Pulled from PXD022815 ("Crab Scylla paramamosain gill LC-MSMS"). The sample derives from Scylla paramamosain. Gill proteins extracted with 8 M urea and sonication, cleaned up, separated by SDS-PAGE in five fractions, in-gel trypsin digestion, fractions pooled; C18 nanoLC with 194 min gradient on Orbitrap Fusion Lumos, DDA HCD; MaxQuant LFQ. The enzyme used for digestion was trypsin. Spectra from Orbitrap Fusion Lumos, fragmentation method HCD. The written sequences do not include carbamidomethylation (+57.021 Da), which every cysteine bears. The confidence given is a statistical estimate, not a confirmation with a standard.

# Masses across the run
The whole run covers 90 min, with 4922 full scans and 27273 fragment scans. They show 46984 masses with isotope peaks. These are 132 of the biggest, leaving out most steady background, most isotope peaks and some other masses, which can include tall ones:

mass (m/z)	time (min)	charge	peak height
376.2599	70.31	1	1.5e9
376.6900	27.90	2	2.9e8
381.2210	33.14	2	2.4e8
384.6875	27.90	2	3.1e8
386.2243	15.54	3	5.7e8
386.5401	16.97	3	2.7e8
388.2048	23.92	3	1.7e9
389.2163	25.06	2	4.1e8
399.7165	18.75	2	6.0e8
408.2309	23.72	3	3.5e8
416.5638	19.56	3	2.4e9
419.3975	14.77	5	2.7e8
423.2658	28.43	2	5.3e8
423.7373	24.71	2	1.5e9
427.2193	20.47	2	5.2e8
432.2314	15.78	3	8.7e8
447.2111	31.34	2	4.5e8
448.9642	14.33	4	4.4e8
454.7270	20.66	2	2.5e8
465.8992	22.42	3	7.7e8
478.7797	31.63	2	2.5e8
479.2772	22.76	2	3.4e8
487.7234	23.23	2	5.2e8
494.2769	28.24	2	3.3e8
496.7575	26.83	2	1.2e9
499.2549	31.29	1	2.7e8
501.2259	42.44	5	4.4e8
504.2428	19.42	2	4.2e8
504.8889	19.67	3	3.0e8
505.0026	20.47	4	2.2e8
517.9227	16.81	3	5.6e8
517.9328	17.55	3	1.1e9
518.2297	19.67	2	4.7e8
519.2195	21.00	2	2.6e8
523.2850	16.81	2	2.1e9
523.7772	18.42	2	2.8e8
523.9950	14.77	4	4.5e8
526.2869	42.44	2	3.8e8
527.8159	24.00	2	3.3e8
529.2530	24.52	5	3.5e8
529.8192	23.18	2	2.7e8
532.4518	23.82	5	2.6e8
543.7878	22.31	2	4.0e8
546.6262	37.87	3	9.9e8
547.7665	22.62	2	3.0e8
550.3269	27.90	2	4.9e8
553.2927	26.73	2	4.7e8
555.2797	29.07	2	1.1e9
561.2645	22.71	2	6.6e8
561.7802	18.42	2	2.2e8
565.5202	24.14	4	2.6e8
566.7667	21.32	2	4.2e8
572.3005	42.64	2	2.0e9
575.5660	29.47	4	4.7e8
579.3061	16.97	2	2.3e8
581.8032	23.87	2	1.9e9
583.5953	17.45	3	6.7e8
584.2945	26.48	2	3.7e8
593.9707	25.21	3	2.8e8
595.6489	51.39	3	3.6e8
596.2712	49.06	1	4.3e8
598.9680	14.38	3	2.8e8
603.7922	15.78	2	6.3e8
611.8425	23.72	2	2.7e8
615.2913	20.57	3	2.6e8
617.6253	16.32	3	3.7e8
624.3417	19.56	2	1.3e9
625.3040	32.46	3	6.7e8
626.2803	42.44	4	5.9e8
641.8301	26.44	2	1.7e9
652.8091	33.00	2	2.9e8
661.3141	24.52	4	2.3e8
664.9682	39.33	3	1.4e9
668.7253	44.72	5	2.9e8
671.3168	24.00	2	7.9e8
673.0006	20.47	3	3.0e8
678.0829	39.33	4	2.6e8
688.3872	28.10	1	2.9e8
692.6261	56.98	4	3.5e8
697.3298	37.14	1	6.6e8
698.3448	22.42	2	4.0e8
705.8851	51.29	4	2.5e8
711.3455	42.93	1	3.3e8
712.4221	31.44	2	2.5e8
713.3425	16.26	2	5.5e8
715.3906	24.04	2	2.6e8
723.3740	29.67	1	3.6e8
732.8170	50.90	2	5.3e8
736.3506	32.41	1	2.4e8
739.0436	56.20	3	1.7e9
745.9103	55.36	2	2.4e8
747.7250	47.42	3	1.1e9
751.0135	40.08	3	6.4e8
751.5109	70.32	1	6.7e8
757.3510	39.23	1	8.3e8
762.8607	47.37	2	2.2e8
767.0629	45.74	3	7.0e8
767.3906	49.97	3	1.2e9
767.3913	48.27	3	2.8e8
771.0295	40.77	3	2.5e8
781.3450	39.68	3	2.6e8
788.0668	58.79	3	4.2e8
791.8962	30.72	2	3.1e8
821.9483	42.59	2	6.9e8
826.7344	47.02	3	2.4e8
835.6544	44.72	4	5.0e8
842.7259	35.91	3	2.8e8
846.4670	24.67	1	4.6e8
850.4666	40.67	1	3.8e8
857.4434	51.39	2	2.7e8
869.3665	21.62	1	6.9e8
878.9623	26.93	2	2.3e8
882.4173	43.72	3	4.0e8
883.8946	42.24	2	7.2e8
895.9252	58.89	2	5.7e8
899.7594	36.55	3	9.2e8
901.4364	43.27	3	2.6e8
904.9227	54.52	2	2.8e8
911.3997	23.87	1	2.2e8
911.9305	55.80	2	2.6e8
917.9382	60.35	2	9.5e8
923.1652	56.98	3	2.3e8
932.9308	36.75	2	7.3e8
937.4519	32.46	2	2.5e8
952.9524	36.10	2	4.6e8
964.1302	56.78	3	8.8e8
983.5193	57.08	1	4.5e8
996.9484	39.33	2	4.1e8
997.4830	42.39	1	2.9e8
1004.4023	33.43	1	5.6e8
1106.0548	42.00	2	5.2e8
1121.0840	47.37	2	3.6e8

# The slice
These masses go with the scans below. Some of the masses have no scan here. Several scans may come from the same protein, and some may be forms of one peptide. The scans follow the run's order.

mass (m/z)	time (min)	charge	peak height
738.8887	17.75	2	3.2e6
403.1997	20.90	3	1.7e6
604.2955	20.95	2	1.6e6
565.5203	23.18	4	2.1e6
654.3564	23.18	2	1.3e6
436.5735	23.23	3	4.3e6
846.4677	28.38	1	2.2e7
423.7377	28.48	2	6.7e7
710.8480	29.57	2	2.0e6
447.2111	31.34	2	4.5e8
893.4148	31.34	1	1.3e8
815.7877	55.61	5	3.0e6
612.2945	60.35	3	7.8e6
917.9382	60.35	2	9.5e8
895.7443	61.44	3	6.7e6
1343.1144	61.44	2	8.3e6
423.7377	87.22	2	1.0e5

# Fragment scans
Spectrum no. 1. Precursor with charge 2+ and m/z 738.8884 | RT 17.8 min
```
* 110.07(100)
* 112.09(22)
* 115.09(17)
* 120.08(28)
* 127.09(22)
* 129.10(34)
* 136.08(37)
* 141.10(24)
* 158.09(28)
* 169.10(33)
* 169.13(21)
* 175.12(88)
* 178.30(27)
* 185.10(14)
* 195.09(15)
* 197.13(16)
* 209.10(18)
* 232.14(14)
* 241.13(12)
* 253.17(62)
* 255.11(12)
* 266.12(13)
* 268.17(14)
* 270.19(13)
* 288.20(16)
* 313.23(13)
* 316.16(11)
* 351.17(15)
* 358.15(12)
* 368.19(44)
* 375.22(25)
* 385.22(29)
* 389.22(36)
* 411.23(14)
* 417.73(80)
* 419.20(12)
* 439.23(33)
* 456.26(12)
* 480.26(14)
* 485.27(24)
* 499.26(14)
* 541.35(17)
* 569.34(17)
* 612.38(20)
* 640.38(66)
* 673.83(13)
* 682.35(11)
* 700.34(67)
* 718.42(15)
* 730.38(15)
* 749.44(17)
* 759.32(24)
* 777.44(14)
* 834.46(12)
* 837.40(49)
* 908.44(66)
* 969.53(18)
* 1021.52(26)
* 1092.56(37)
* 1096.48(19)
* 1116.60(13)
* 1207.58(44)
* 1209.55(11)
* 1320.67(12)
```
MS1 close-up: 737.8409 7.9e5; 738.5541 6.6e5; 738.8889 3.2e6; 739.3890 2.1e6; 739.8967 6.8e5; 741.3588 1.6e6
Ion assignments: 175.12 (y1 +R); 232.14 (y2 +G); 480.26 (y4 +FT); 700.34 (y6 +GY); 837.40 (y7 +H); 419.20 (y7(2+)); 908.44 (y8 +A); 1021.52 (y9 +I); 1092.56 (y10 +A); 1207.58 (y11 +D); 682.35 (y12(2+) +R); 270.19 (b2 +IR); 385.22 (b3 +D); 456.26 (b4 +A); 569.34 (b5 +I); 640.38 (b6 +A); 777.44 (b7 +H); 389.22 (b7(2+)); 834.46 (b8 +G); 417.73 (b8(2+)); 499.26 (b9(2+) +Y); 158.09 (y1-17); 316.16 (y3-17); 673.83 (y12-17(2+)); 253.17 (b2-17); 368.19 (b3-17); 439.23 (b4-17); 541.35 (a5); 612.38 (a6); 749.44 (a7); 730.38 (prec-17(2+)); 195.09 (int(HG)); 209.10 (int(AH)); 266.12 (int(AHG)); 358.15 (int(HGY)); 110.07 (Imm-H); 112.09 (Imm-R-17); 120.08 (Imm-F); 136.08 (Imm-Y)
Candidates, best first:
1) IRDAIAHGYFTGR	very strong, 99%

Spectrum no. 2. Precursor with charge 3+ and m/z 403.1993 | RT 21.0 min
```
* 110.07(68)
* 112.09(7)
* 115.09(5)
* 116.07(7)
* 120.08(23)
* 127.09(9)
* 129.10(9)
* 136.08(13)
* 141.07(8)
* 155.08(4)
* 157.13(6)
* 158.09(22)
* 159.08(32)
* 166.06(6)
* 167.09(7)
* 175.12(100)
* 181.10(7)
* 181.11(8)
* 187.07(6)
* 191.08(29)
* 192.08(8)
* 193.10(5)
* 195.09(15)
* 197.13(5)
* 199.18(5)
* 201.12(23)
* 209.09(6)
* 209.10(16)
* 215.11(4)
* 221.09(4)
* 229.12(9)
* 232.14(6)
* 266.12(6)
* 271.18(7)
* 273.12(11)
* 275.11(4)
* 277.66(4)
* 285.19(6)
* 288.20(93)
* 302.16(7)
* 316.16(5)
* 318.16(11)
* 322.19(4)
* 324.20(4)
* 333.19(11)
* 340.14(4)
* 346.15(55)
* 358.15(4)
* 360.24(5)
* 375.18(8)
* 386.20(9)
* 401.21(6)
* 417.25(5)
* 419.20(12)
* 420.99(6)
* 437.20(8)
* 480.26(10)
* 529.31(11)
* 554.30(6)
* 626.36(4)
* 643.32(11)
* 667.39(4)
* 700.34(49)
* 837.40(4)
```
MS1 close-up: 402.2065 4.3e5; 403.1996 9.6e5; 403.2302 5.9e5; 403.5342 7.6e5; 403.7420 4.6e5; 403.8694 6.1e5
Relative to scan 1, the neutral mass is about 269.19 Da lighter. The peaks in common include scan 1's y1, y2, y4, y6, y7 and y7(2+). Shifted by that mass: scan 1's b4 to 187.07 (b2 here).
Ion assignments: 175.12 (y1 +R); 232.14 (y2 +G); 333.19 (y3 +T); 480.26 (y4 +F); 643.32 (y5 +Y); 700.34 (y6 +G); 837.40 (y7 +H); 419.20 (y7(2+)); 187.07 (b2 +DA); 158.09 (y1-17); 215.11 (y2-17); 316.16 (y3-17); 159.08 (a2); 167.09 (int(HG-28)); 181.11 (int(AH-28)); 193.10 (int(GY-28)); 195.09 (int(HG)); 209.10 (int(AH)); 221.09 (int(GY)); 266.12 (int(AHG)); 322.19 (int(IAH)); 358.15 (int(HGY)); 110.07 (Imm-H); 112.09 (Imm-R-17); 120.08 (Imm-F); 136.08 (Imm-Y)
Candidates, best first:
1) DAIAHGYFTGR	very strong, 99%

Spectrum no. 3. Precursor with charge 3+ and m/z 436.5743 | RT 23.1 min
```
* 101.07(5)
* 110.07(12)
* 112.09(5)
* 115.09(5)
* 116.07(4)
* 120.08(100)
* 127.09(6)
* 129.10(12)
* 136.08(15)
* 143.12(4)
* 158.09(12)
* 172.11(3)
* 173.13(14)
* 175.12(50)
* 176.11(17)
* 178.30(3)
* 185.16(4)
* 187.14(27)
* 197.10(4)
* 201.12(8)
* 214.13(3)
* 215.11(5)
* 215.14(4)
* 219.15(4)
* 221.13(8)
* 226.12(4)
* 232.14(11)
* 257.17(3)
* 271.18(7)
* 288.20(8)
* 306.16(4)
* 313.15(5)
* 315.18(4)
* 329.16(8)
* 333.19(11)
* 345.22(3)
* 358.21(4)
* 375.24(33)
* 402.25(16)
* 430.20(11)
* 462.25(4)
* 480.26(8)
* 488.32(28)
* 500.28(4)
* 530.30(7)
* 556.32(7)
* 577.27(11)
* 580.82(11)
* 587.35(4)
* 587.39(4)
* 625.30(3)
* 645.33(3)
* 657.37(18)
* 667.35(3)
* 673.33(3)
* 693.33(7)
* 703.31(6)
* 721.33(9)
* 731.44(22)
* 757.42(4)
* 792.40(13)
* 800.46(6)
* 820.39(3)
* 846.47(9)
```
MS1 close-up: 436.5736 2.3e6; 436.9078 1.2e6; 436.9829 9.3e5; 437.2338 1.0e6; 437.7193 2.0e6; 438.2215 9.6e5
Ion assignments: 175.12 (y1 +R); 288.20 (y2 +I); 375.24 (y3 +S); 488.32 (y4 +I); 587.39 (y5 +V); 731.44 (y7 +GS); 846.47 (y8 +D); 530.30 (y10(2+) +GR); 580.82 (y11(2+) +T); 462.25 (b4); 577.27 (b5 +D); 721.33 (b7 +GS); 820.39 (b8 +V); 158.09 (y1-17); 271.18 (y2-17); 358.21 (y3-17); 703.31 (b7-18); 221.13 (a2); 693.33 (a7); 792.40 (a8); 173.13 (int(IS-28)); 201.12 (int(IS)); 214.13 (int(GR)); 315.18 (int(TGR)); 329.16 (int(GRD)); 430.20 (int(TGRD)); 112.09 (Imm-R-17); 120.08 (Imm-F)
Candidates, best first:
1) FTGRDGSVISIR	very strong, 99%

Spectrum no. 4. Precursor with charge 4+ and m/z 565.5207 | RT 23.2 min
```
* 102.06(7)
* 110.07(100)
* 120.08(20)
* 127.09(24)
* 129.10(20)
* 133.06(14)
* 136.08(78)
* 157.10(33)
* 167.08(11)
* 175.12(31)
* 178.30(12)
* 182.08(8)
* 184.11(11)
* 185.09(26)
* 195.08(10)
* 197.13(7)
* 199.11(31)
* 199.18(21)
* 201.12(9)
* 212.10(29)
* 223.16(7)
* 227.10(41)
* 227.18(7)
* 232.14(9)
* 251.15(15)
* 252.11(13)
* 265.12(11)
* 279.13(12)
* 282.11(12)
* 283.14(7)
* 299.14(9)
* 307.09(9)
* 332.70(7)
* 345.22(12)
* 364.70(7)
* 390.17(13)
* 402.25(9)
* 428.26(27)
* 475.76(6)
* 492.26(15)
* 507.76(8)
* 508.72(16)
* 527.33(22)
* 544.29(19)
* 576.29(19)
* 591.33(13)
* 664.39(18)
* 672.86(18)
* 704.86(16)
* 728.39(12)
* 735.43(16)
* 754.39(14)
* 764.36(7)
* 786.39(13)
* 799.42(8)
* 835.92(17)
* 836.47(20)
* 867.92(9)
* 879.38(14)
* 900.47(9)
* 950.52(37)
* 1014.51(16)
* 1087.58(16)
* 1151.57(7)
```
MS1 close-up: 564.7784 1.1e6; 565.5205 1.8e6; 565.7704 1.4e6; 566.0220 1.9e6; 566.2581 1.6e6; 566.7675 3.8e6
Ion assignments: 175.12 (y1 +R); 232.14 (y2 +G); 345.22 (y3 +L); 492.26 (y4 +M[Oxidation]); 591.33 (y5 +V); 728.39 (y6 +H); 364.70 (y6(2+)); 799.42 (y7 +A); 900.47 (y8 +T); 1014.51 (y9 +N); 507.76 (y9(2+)); 1151.57 (y10 +H); 576.29 (y10(2+)); 704.86 (y13(2+) +GSL); 786.39 (y14(2+) +Y); 867.92 (y15(2+) +Y); 185.09 (b2 +SP); 299.14 (b3 +N); 428.26 (y4-64); 527.33 (y5-64); 664.39 (y6-64); 332.70 (y6-64(2+)); 735.43 (y7-64); 836.47 (y8-64); 950.52 (y9-64); 475.76 (y9-64(2+)); 1087.58 (y10-64); 544.29 (y10-64(2+)); 672.86 (y13-64(2+)); 754.39 (y14-64(2+)); 835.92 (y15-64(2+)); 167.08 (b2-18); 282.11 (b3-17); 157.10 (a2); 184.11 (int(PN-28)); 199.11 (int(PE-28)); 201.12 (int(SL)); 212.10 (int(PN)); 223.16 (int(LH-28)); 227.10 (int(PE)); 251.15 (int(LH)); 252.11 (int(HN)); 390.17 (int(PEY)); 102.06 (Imm-E); 110.07 (Imm-H); 136.08 (Imm-Y)
Candidates, best first:
1) SPNPEYYGSLHNTAHVM[Oxidation]LGR	very strong, 99%

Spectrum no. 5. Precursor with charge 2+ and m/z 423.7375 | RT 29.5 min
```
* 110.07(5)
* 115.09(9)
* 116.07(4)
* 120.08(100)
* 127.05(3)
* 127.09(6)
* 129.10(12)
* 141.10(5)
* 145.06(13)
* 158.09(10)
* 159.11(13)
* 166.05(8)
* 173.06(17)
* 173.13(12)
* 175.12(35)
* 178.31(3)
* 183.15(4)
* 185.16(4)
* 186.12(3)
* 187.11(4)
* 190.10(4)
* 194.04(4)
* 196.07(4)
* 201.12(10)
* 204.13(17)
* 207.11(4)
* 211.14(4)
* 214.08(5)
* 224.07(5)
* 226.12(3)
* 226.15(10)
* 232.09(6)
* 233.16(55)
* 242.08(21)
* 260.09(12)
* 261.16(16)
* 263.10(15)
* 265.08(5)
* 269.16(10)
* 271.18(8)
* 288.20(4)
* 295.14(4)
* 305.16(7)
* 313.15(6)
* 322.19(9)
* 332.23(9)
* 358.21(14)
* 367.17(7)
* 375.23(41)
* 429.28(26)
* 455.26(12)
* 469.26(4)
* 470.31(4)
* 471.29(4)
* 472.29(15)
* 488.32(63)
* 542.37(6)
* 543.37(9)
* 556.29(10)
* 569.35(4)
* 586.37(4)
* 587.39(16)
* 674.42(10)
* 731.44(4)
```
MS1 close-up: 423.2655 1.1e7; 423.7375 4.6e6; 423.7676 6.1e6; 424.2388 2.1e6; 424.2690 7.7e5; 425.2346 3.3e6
Against scan 3, the neutral mass is about 461.24 Da lighter. Shared peaks include scan 3's y1, y2, y3, y4, y5 and y7. Moved by the same mass: scan 3's b7 to 260.09 (b3 here).
Ion assignments: 175.12 (y1 +R); 288.20 (y2 +I); 375.23 (y3 +S); 488.32 (y4 +I); 587.39 (y5 +V); 674.42 (y6 +S); 731.44 (y7 +G); 173.06 (b2 +DG); 260.09 (b3 +S); 158.09 (y1-17); 271.18 (y2-17); 358.21 (y3-17); 470.31 (y4-18); 471.29 (y4-17); 242.08 (b3-18); 145.06 (a2); 232.09 (a3)
Candidates, best first:
1) DGSVISIR	very strong, 99%

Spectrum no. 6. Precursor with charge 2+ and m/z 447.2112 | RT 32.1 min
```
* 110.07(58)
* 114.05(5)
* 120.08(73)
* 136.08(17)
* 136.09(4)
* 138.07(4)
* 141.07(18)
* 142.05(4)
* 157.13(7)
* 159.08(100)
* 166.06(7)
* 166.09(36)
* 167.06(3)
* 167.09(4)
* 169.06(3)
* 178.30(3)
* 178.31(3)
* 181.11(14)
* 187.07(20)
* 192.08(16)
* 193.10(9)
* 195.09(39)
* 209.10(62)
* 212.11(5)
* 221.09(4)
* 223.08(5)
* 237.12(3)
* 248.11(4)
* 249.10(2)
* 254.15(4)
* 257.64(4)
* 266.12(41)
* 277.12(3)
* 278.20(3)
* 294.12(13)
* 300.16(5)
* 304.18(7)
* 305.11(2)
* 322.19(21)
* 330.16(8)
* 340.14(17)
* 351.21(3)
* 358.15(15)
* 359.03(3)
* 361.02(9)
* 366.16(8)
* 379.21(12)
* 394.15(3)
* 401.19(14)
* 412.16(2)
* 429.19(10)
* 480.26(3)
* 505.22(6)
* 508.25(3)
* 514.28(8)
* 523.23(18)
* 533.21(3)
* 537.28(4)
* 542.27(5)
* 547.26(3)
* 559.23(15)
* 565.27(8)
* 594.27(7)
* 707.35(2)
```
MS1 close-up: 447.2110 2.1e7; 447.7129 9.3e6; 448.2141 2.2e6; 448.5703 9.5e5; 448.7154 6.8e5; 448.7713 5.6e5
Against scan 2, this peptide measures about 314.17 Da lighter. Shared peaks include that scan's b2. Shifted by that mass: scan 2's y4 to 166.09 (y1 here), y7 to 523.23 (y4 here).
Ion assignments: 166.09 (y1 +F); 523.23 (y4 +HGY); 594.27 (y5 +A); 707.35 (y6 +I); 187.07 (b2 +DA); 300.16 (b3 +I); 508.25 (b5 +AH); 565.27 (b6 +G); 505.22 (y4-18); 169.06 (b2-18); 547.26 (b6-18); 159.08 (a2); 480.26 (a5); 537.28 (a6); 167.09 (int(HG-28)); 181.11 (int(AH-28)); 193.10 (int(GY-28)); 195.09 (int(HG)); 209.10 (int(AH)); 221.09 (int(GY)); 266.12 (int(AHG)); 322.19 (int(IAH)); 358.15 (int(HGY)); 379.21 (int(IAHG)); 429.19 (int(AHGY)); 110.07 (Imm-H); 120.08 (Imm-F); 136.08 (Imm-Y)
Candidates, best first:
1) DAIAHGYF	very strong, 99%

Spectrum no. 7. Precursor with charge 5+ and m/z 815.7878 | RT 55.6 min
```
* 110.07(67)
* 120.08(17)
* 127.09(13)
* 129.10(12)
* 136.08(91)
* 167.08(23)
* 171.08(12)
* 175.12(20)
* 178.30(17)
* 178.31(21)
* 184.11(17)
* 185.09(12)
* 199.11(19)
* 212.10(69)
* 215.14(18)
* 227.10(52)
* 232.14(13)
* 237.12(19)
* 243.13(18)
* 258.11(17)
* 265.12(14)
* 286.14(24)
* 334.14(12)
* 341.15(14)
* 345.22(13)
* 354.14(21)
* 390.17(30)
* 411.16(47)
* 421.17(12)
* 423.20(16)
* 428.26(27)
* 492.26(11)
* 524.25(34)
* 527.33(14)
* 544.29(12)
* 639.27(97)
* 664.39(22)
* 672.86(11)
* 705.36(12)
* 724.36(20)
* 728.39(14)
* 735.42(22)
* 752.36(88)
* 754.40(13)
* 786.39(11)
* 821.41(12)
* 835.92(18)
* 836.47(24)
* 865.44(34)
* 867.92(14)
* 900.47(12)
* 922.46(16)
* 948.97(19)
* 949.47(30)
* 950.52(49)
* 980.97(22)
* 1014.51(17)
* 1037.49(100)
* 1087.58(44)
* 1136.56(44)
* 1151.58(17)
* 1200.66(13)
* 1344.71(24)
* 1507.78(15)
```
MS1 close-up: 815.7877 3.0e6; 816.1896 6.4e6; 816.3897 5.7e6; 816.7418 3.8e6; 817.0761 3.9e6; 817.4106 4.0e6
Against scan 4, this peptide measures about 1815.85 Da heavier. Recurring here: that scan's y3, y4, y6, y8, y9, y10, y14(2+) and y15(2+).
Ion assignments: 175.12 (y1 +R); 232.14 (y2 +G); 345.22 (y3 +L); 492.26 (y4 +M[Oxidation]); 728.39 (y6 +HV); 900.47 (y8 +TA); 1014.51 (y9 +N); 1151.58 (y10 +H); 786.39 (y14(2+)); 867.92 (y15(2+) +Y); 980.97 (y17(2+) +PE); 354.14 (b3 +DTH); 411.16 (b4 +G); 524.25 (b5 +I); 639.27 (b6 +D); 752.36 (b7 +I); 865.44 (b8 +L); 922.46 (b9 +G); 1037.49 (b10 +D); 1136.56 (b11 +V); 428.26 (y4-64); 527.33 (y5-64); 664.39 (y6-64); 735.42 (y7-64); 836.47 (y8-64); 950.52 (y9-64); 1087.58 (y10-64); 1200.66 (y11-64); 1344.71 (y13-64); 1507.78 (y14-64); 754.40 (y14-64(2+)); 835.92 (y15-64(2+)); 948.97 (y17-64(2+)); 724.36 (b14-18(2+)); 167.08 (int(SP-18)); 184.11 (int(PN-28)); 185.09 (int(SP)); 199.11 (int(PE-28)); 212.10 (int(PN)); 215.14 (int(IE-28)); 227.10 (int(PE)); 237.12 (int(TY-28)); 243.13 (int(IE)); 265.12 (int(TY)); 286.14 (int(GID)); 341.15 (int(NPE)); 390.17 (int(PEY)); 423.20 (int(HGID)); 110.07 (Imm-H); 136.08 (Imm-Y); 949.47 (y17-64(2+) iso1)
Candidates, best first:
1) DTHGIDILGDVIESSTYSPNPEYYGSLHNTAHVM[Oxidation]LGR	very strong, 99%

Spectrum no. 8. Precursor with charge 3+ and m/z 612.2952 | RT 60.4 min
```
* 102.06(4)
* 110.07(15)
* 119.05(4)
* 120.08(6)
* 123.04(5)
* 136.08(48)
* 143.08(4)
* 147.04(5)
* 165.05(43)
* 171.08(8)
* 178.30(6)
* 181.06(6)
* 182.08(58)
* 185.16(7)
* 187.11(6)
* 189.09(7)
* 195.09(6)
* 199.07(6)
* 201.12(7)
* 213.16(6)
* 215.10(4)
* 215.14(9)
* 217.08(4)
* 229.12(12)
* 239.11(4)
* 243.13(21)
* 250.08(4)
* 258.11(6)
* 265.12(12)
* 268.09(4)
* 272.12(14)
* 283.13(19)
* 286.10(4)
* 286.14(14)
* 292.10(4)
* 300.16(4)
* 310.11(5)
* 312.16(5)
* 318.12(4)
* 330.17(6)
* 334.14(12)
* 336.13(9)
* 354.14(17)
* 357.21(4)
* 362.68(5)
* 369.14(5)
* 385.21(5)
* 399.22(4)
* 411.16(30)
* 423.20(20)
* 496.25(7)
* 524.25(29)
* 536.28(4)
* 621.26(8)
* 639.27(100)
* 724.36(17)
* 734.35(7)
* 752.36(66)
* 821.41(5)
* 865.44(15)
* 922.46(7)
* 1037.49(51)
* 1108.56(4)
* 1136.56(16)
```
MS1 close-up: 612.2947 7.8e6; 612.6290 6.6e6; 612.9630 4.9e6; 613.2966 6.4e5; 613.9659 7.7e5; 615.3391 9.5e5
Relative to scan 7, this peptide measures about 2240.04 Da lighter. Recurring here: scan 7's b4, b5, b6, b7, b8, b9, b10 and b11.
Ion assignments: 182.08 (y1 +Y); 283.13 (y2 +T); 217.08 (b2 +DT); 354.14 (b3 +H); 411.16 (b4 +G); 524.25 (b5 +I); 639.27 (b6 +D); 752.36 (b7 +I); 865.44 (b8 +L); 922.46 (b9 +G); 1037.49 (b10 +D); 1136.56 (b11 +V); 265.12 (y2-18); 199.07 (b2-18); 336.13 (b3-18); 621.26 (b6-18); 734.35 (b7-18); 724.36 (b14-18(2+)); 189.09 (a2); 496.25 (a5); 1108.56 (a11); 185.16 (int(VI-28)); 187.11 (int(DV-28)); 195.09 (int(HG)); 201.12 (int(ID-28)); 213.16 (int(VI)); 215.10 (int(DV)); 215.14 (int(IE-28)); 229.12 (int(ID)); 239.11 (int(TH)); 243.13 (int(IE)); 272.12 (int(GDV)); 286.14 (int(GID)); 312.16 (int(IES-18)); 330.17 (int(IES)); 385.21 (int(LGDV)); 399.22 (int(GIDI)); 423.20 (int(HGID)); 102.06 (Imm-E); 110.07 (Imm-H); 136.08 (Imm-Y)
Candidates, best first:
1) DTHGIDILGDVIESSTY	very strong, 99%

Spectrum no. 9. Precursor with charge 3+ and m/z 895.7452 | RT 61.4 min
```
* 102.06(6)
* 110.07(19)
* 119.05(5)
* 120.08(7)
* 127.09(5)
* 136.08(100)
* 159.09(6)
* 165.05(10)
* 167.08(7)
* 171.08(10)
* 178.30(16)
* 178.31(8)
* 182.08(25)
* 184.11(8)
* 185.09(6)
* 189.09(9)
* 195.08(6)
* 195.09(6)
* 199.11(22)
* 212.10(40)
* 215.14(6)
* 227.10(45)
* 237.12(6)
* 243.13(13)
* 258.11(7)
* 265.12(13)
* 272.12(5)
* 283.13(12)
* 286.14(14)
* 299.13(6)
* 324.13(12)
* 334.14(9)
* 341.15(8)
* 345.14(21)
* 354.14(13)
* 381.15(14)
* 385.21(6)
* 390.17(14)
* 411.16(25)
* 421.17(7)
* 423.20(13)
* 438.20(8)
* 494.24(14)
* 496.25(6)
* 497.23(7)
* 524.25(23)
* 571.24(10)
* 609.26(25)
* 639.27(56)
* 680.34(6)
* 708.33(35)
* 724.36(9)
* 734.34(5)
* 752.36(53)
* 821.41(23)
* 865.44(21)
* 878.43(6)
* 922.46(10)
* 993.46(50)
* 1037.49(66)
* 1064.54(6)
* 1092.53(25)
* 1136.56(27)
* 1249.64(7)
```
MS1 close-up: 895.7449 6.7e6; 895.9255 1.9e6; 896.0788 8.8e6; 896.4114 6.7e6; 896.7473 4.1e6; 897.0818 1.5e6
Compared with scan 8, the neutral mass is about 850.35 Da heavier. The peaks in common include scan 8's b5, b6, b7, b8, b9, b10, b11 and y1.
Ion assignments: 182.08 (y1 +Y); 345.14 (y2 +Y); 571.24 (y4 +PE); 354.14 (b3 +DTH); 411.16 (b4 +G); 524.25 (b5 +I); 639.27 (b6 +D); 752.36 (b7 +I); 865.44 (b8 +L); 922.46 (b9 +G); 1037.49 (b10 +D); 1136.56 (b11 +V); 1249.64 (b12 +I); 734.34 (b7-18); 724.36 (b14-18(2+)); 189.09 (a2); 496.25 (a5); 167.08 (int(SP-18)); 184.11 (int(PN-28)); 185.09 (int(SP)); 195.09 (int(HG)); 199.11 (int(PE-28)); 212.10 (int(PN)); 215.14 (int(IE-28)); 227.10 (int(PE)); 237.12 (int(TY-28)); 243.13 (int(IE)); 265.12 (int(TY)); 272.12 (int(GDV)); 286.14 (int(GID)); 299.13 (int(SPN)); 341.15 (int(NPE)); 385.21 (int(LGDV)); 390.17 (int(PEY)); 423.20 (int(HGID)); 438.20 (int(PNPE)); 102.06 (Imm-E); 110.07 (Imm-H); 136.08 (Imm-Y)
Candidates, best first:
1) DTHGIDILGDVIESSTYSPNPEYY	very strong, 99%

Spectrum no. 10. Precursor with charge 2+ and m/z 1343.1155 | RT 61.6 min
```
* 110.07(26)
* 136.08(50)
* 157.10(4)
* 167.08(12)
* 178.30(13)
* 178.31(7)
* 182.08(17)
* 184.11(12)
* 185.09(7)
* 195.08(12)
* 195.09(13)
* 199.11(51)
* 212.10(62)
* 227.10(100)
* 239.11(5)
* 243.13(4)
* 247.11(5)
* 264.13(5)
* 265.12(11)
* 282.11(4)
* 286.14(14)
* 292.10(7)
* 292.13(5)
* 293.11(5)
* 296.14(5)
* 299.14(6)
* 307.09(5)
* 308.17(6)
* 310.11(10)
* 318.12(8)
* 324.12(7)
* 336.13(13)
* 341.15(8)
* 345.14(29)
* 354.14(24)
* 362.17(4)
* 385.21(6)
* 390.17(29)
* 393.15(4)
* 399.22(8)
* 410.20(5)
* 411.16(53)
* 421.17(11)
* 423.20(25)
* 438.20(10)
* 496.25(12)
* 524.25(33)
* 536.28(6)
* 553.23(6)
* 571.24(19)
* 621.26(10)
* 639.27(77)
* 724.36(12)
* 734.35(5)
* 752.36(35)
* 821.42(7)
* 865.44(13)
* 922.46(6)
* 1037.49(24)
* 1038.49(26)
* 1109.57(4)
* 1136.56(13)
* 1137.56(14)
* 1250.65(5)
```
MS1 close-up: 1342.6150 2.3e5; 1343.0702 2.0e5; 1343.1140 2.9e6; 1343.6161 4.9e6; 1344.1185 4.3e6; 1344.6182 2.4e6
Same neutral mass as scan 9, in a different charge state and at about the same time. Recurring here: scan 9's b7, b8, b9, b10, b11, y1, y2 and y4.
Ion assignments: 182.08 (y1 +Y); 345.14 (y2 +Y); 571.24 (y4 +PE); 354.14 (b3 +DTH); 411.16 (b4 +G); 524.25 (b5 +I); 639.27 (b6 +D); 752.36 (b7 +I); 865.44 (b8 +L); 922.46 (b9 +G); 1037.49 (b10 +D); 1136.56 (b11 +V); 553.23 (y4-18); 336.13 (b3-18); 393.15 (b4-18); 621.26 (b6-18); 734.35 (b7-18); 724.36 (b14-18(2+)); 496.25 (a5); 157.10 (int(SP-28)); 167.08 (int(SP-18)); 184.11 (int(PN-28)); 185.09 (int(SP)); 195.09 (int(HG)); 199.11 (int(PE-28)); 212.10 (int(PN)); 227.10 (int(PE)); 239.11 (int(TH)); 243.13 (int(IE)); 247.11 (int(TY-18)); 265.12 (int(TY)); 286.14 (int(GID)); 293.11 (int(EY)); 296.14 (int(THG)); 299.14 (int(SPN)); 308.17 (int(HGI)); 341.15 (int(NPE)); 385.21 (int(LGDV)); 390.17 (int(PEY)); 399.22 (int(GIDI)); 423.20 (int(HGID)); 438.20 (int(PNPE)); 110.07 (Imm-H); 136.08 (Imm-Y); 1038.49 (b10 iso1); 1137.56 (b11 iso1)
Candidates, best first:
1) DTHGIDILGDVIESSTYSPNPEYY	very strong, 99%

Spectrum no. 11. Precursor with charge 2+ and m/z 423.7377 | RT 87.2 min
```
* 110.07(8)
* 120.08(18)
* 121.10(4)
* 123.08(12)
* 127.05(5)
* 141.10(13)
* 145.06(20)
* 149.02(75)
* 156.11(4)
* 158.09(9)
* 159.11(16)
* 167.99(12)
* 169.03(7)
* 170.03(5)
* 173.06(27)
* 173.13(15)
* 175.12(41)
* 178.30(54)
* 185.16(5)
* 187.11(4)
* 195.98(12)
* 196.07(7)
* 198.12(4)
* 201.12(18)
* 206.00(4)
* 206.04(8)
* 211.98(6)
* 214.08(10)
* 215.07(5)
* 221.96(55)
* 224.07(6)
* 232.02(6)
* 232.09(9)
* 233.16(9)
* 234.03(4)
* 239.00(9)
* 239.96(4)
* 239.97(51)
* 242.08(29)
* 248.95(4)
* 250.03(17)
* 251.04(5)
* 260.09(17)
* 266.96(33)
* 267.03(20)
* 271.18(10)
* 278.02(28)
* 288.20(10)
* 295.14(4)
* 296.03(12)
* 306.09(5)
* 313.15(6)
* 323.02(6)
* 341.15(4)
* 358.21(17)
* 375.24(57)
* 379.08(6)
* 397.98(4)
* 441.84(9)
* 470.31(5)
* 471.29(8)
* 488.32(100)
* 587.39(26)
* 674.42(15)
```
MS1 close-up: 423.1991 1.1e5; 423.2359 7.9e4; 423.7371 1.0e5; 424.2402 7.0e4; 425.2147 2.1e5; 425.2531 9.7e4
Same precursor as scan 5, but 58 min later. Recurring here: scan 5's b2, b3, y1, y2, y3, y4, y5 and y6.
Ion assignments: 175.12 (y1 +R); 288.20 (y2 +I); 375.24 (y3 +S); 488.32 (y4 +I); 587.39 (y5 +V); 674.42 (y6 +S); 173.06 (b2 +DG); 260.09 (b3 +S); 158.09 (y1-17); 271.18 (y2-17); 358.21 (y3-17); 470.31 (y4-18); 471.29 (y4-17); 242.08 (b3-18); 341.15 (b4-18); 145.06 (a2); 232.09 (a3)
Candidates, best first:
1) DGSVISIR	very strong, 99%

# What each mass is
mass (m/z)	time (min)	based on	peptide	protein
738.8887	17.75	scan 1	IRDAIAHGYFTGR	Tyrosinase copper-binding domain-containing protein (A0AAW0T582)
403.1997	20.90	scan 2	DAIAHGYFTGR	Tyrosinase copper-binding domain-containing protein (A0AAW0T582)
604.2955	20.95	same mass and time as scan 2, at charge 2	DAIAHGYFTGR	Tyrosinase copper-binding domain-containing protein (A0AAW0T582)
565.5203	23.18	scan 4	SPNPEYYGSLHNTAHVM[Oxidation]LGR	Tyrosinase copper-binding domain-containing protein (A0AAW0T582)
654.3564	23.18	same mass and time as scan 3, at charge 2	FTGRDGSVISIR	Tyrosinase copper-binding domain-containing protein (A0AAW0T582)
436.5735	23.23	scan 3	FTGRDGSVISIR	Tyrosinase copper-binding domain-containing protein (A0AAW0T582)
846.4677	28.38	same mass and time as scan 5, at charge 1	DGSVISIR	Tyrosinase copper-binding domain-containing protein (A0AAW0T582)
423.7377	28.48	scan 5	DGSVISIR	Tyrosinase copper-binding domain-containing protein (A0AAW0T582)
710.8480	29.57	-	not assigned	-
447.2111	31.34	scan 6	DAIAHGYF	Tyrosinase copper-binding domain-containing protein (A0AAW0T582)
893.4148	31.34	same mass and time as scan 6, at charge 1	DAIAHGYF	Tyrosinase copper-binding domain-containing protein (A0AAW0T582)
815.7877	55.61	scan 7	DTHGIDILGDVIESSTYSPNPEYYGSLHNTAHVM[Oxidation]LGR	Tyrosinase copper-binding domain-containing protein (A0AAW0T582)
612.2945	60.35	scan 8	DTHGIDILGDVIESSTY	Tyrosinase copper-binding domain-containing protein (A0AAW0T582)
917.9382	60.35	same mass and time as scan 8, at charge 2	DTHGIDILGDVIESSTY	Tyrosinase copper-binding domain-containing protein (A0AAW0T582)
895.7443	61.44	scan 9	DTHGIDILGDVIESSTYSPNPEYY	Tyrosinase copper-binding domain-containing protein (A0AAW0T582)
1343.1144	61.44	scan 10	DTHGIDILGDVIESSTYSPNPEYY	Tyrosinase copper-binding domain-containing protein (A0AAW0T582)
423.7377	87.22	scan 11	DGSVISIR	Tyrosinase copper-binding domain-containing protein (A0AAW0T582)

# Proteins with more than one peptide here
- Scans 1, 2, 3, 4, 5, 6, 7, 8, 9, 10 and 11: 9 peptides of Tyrosinase copper-binding domain-containing protein (O3P69_015363, A0AAW0T582). These scans cover residues 319-376 of its 676 residues.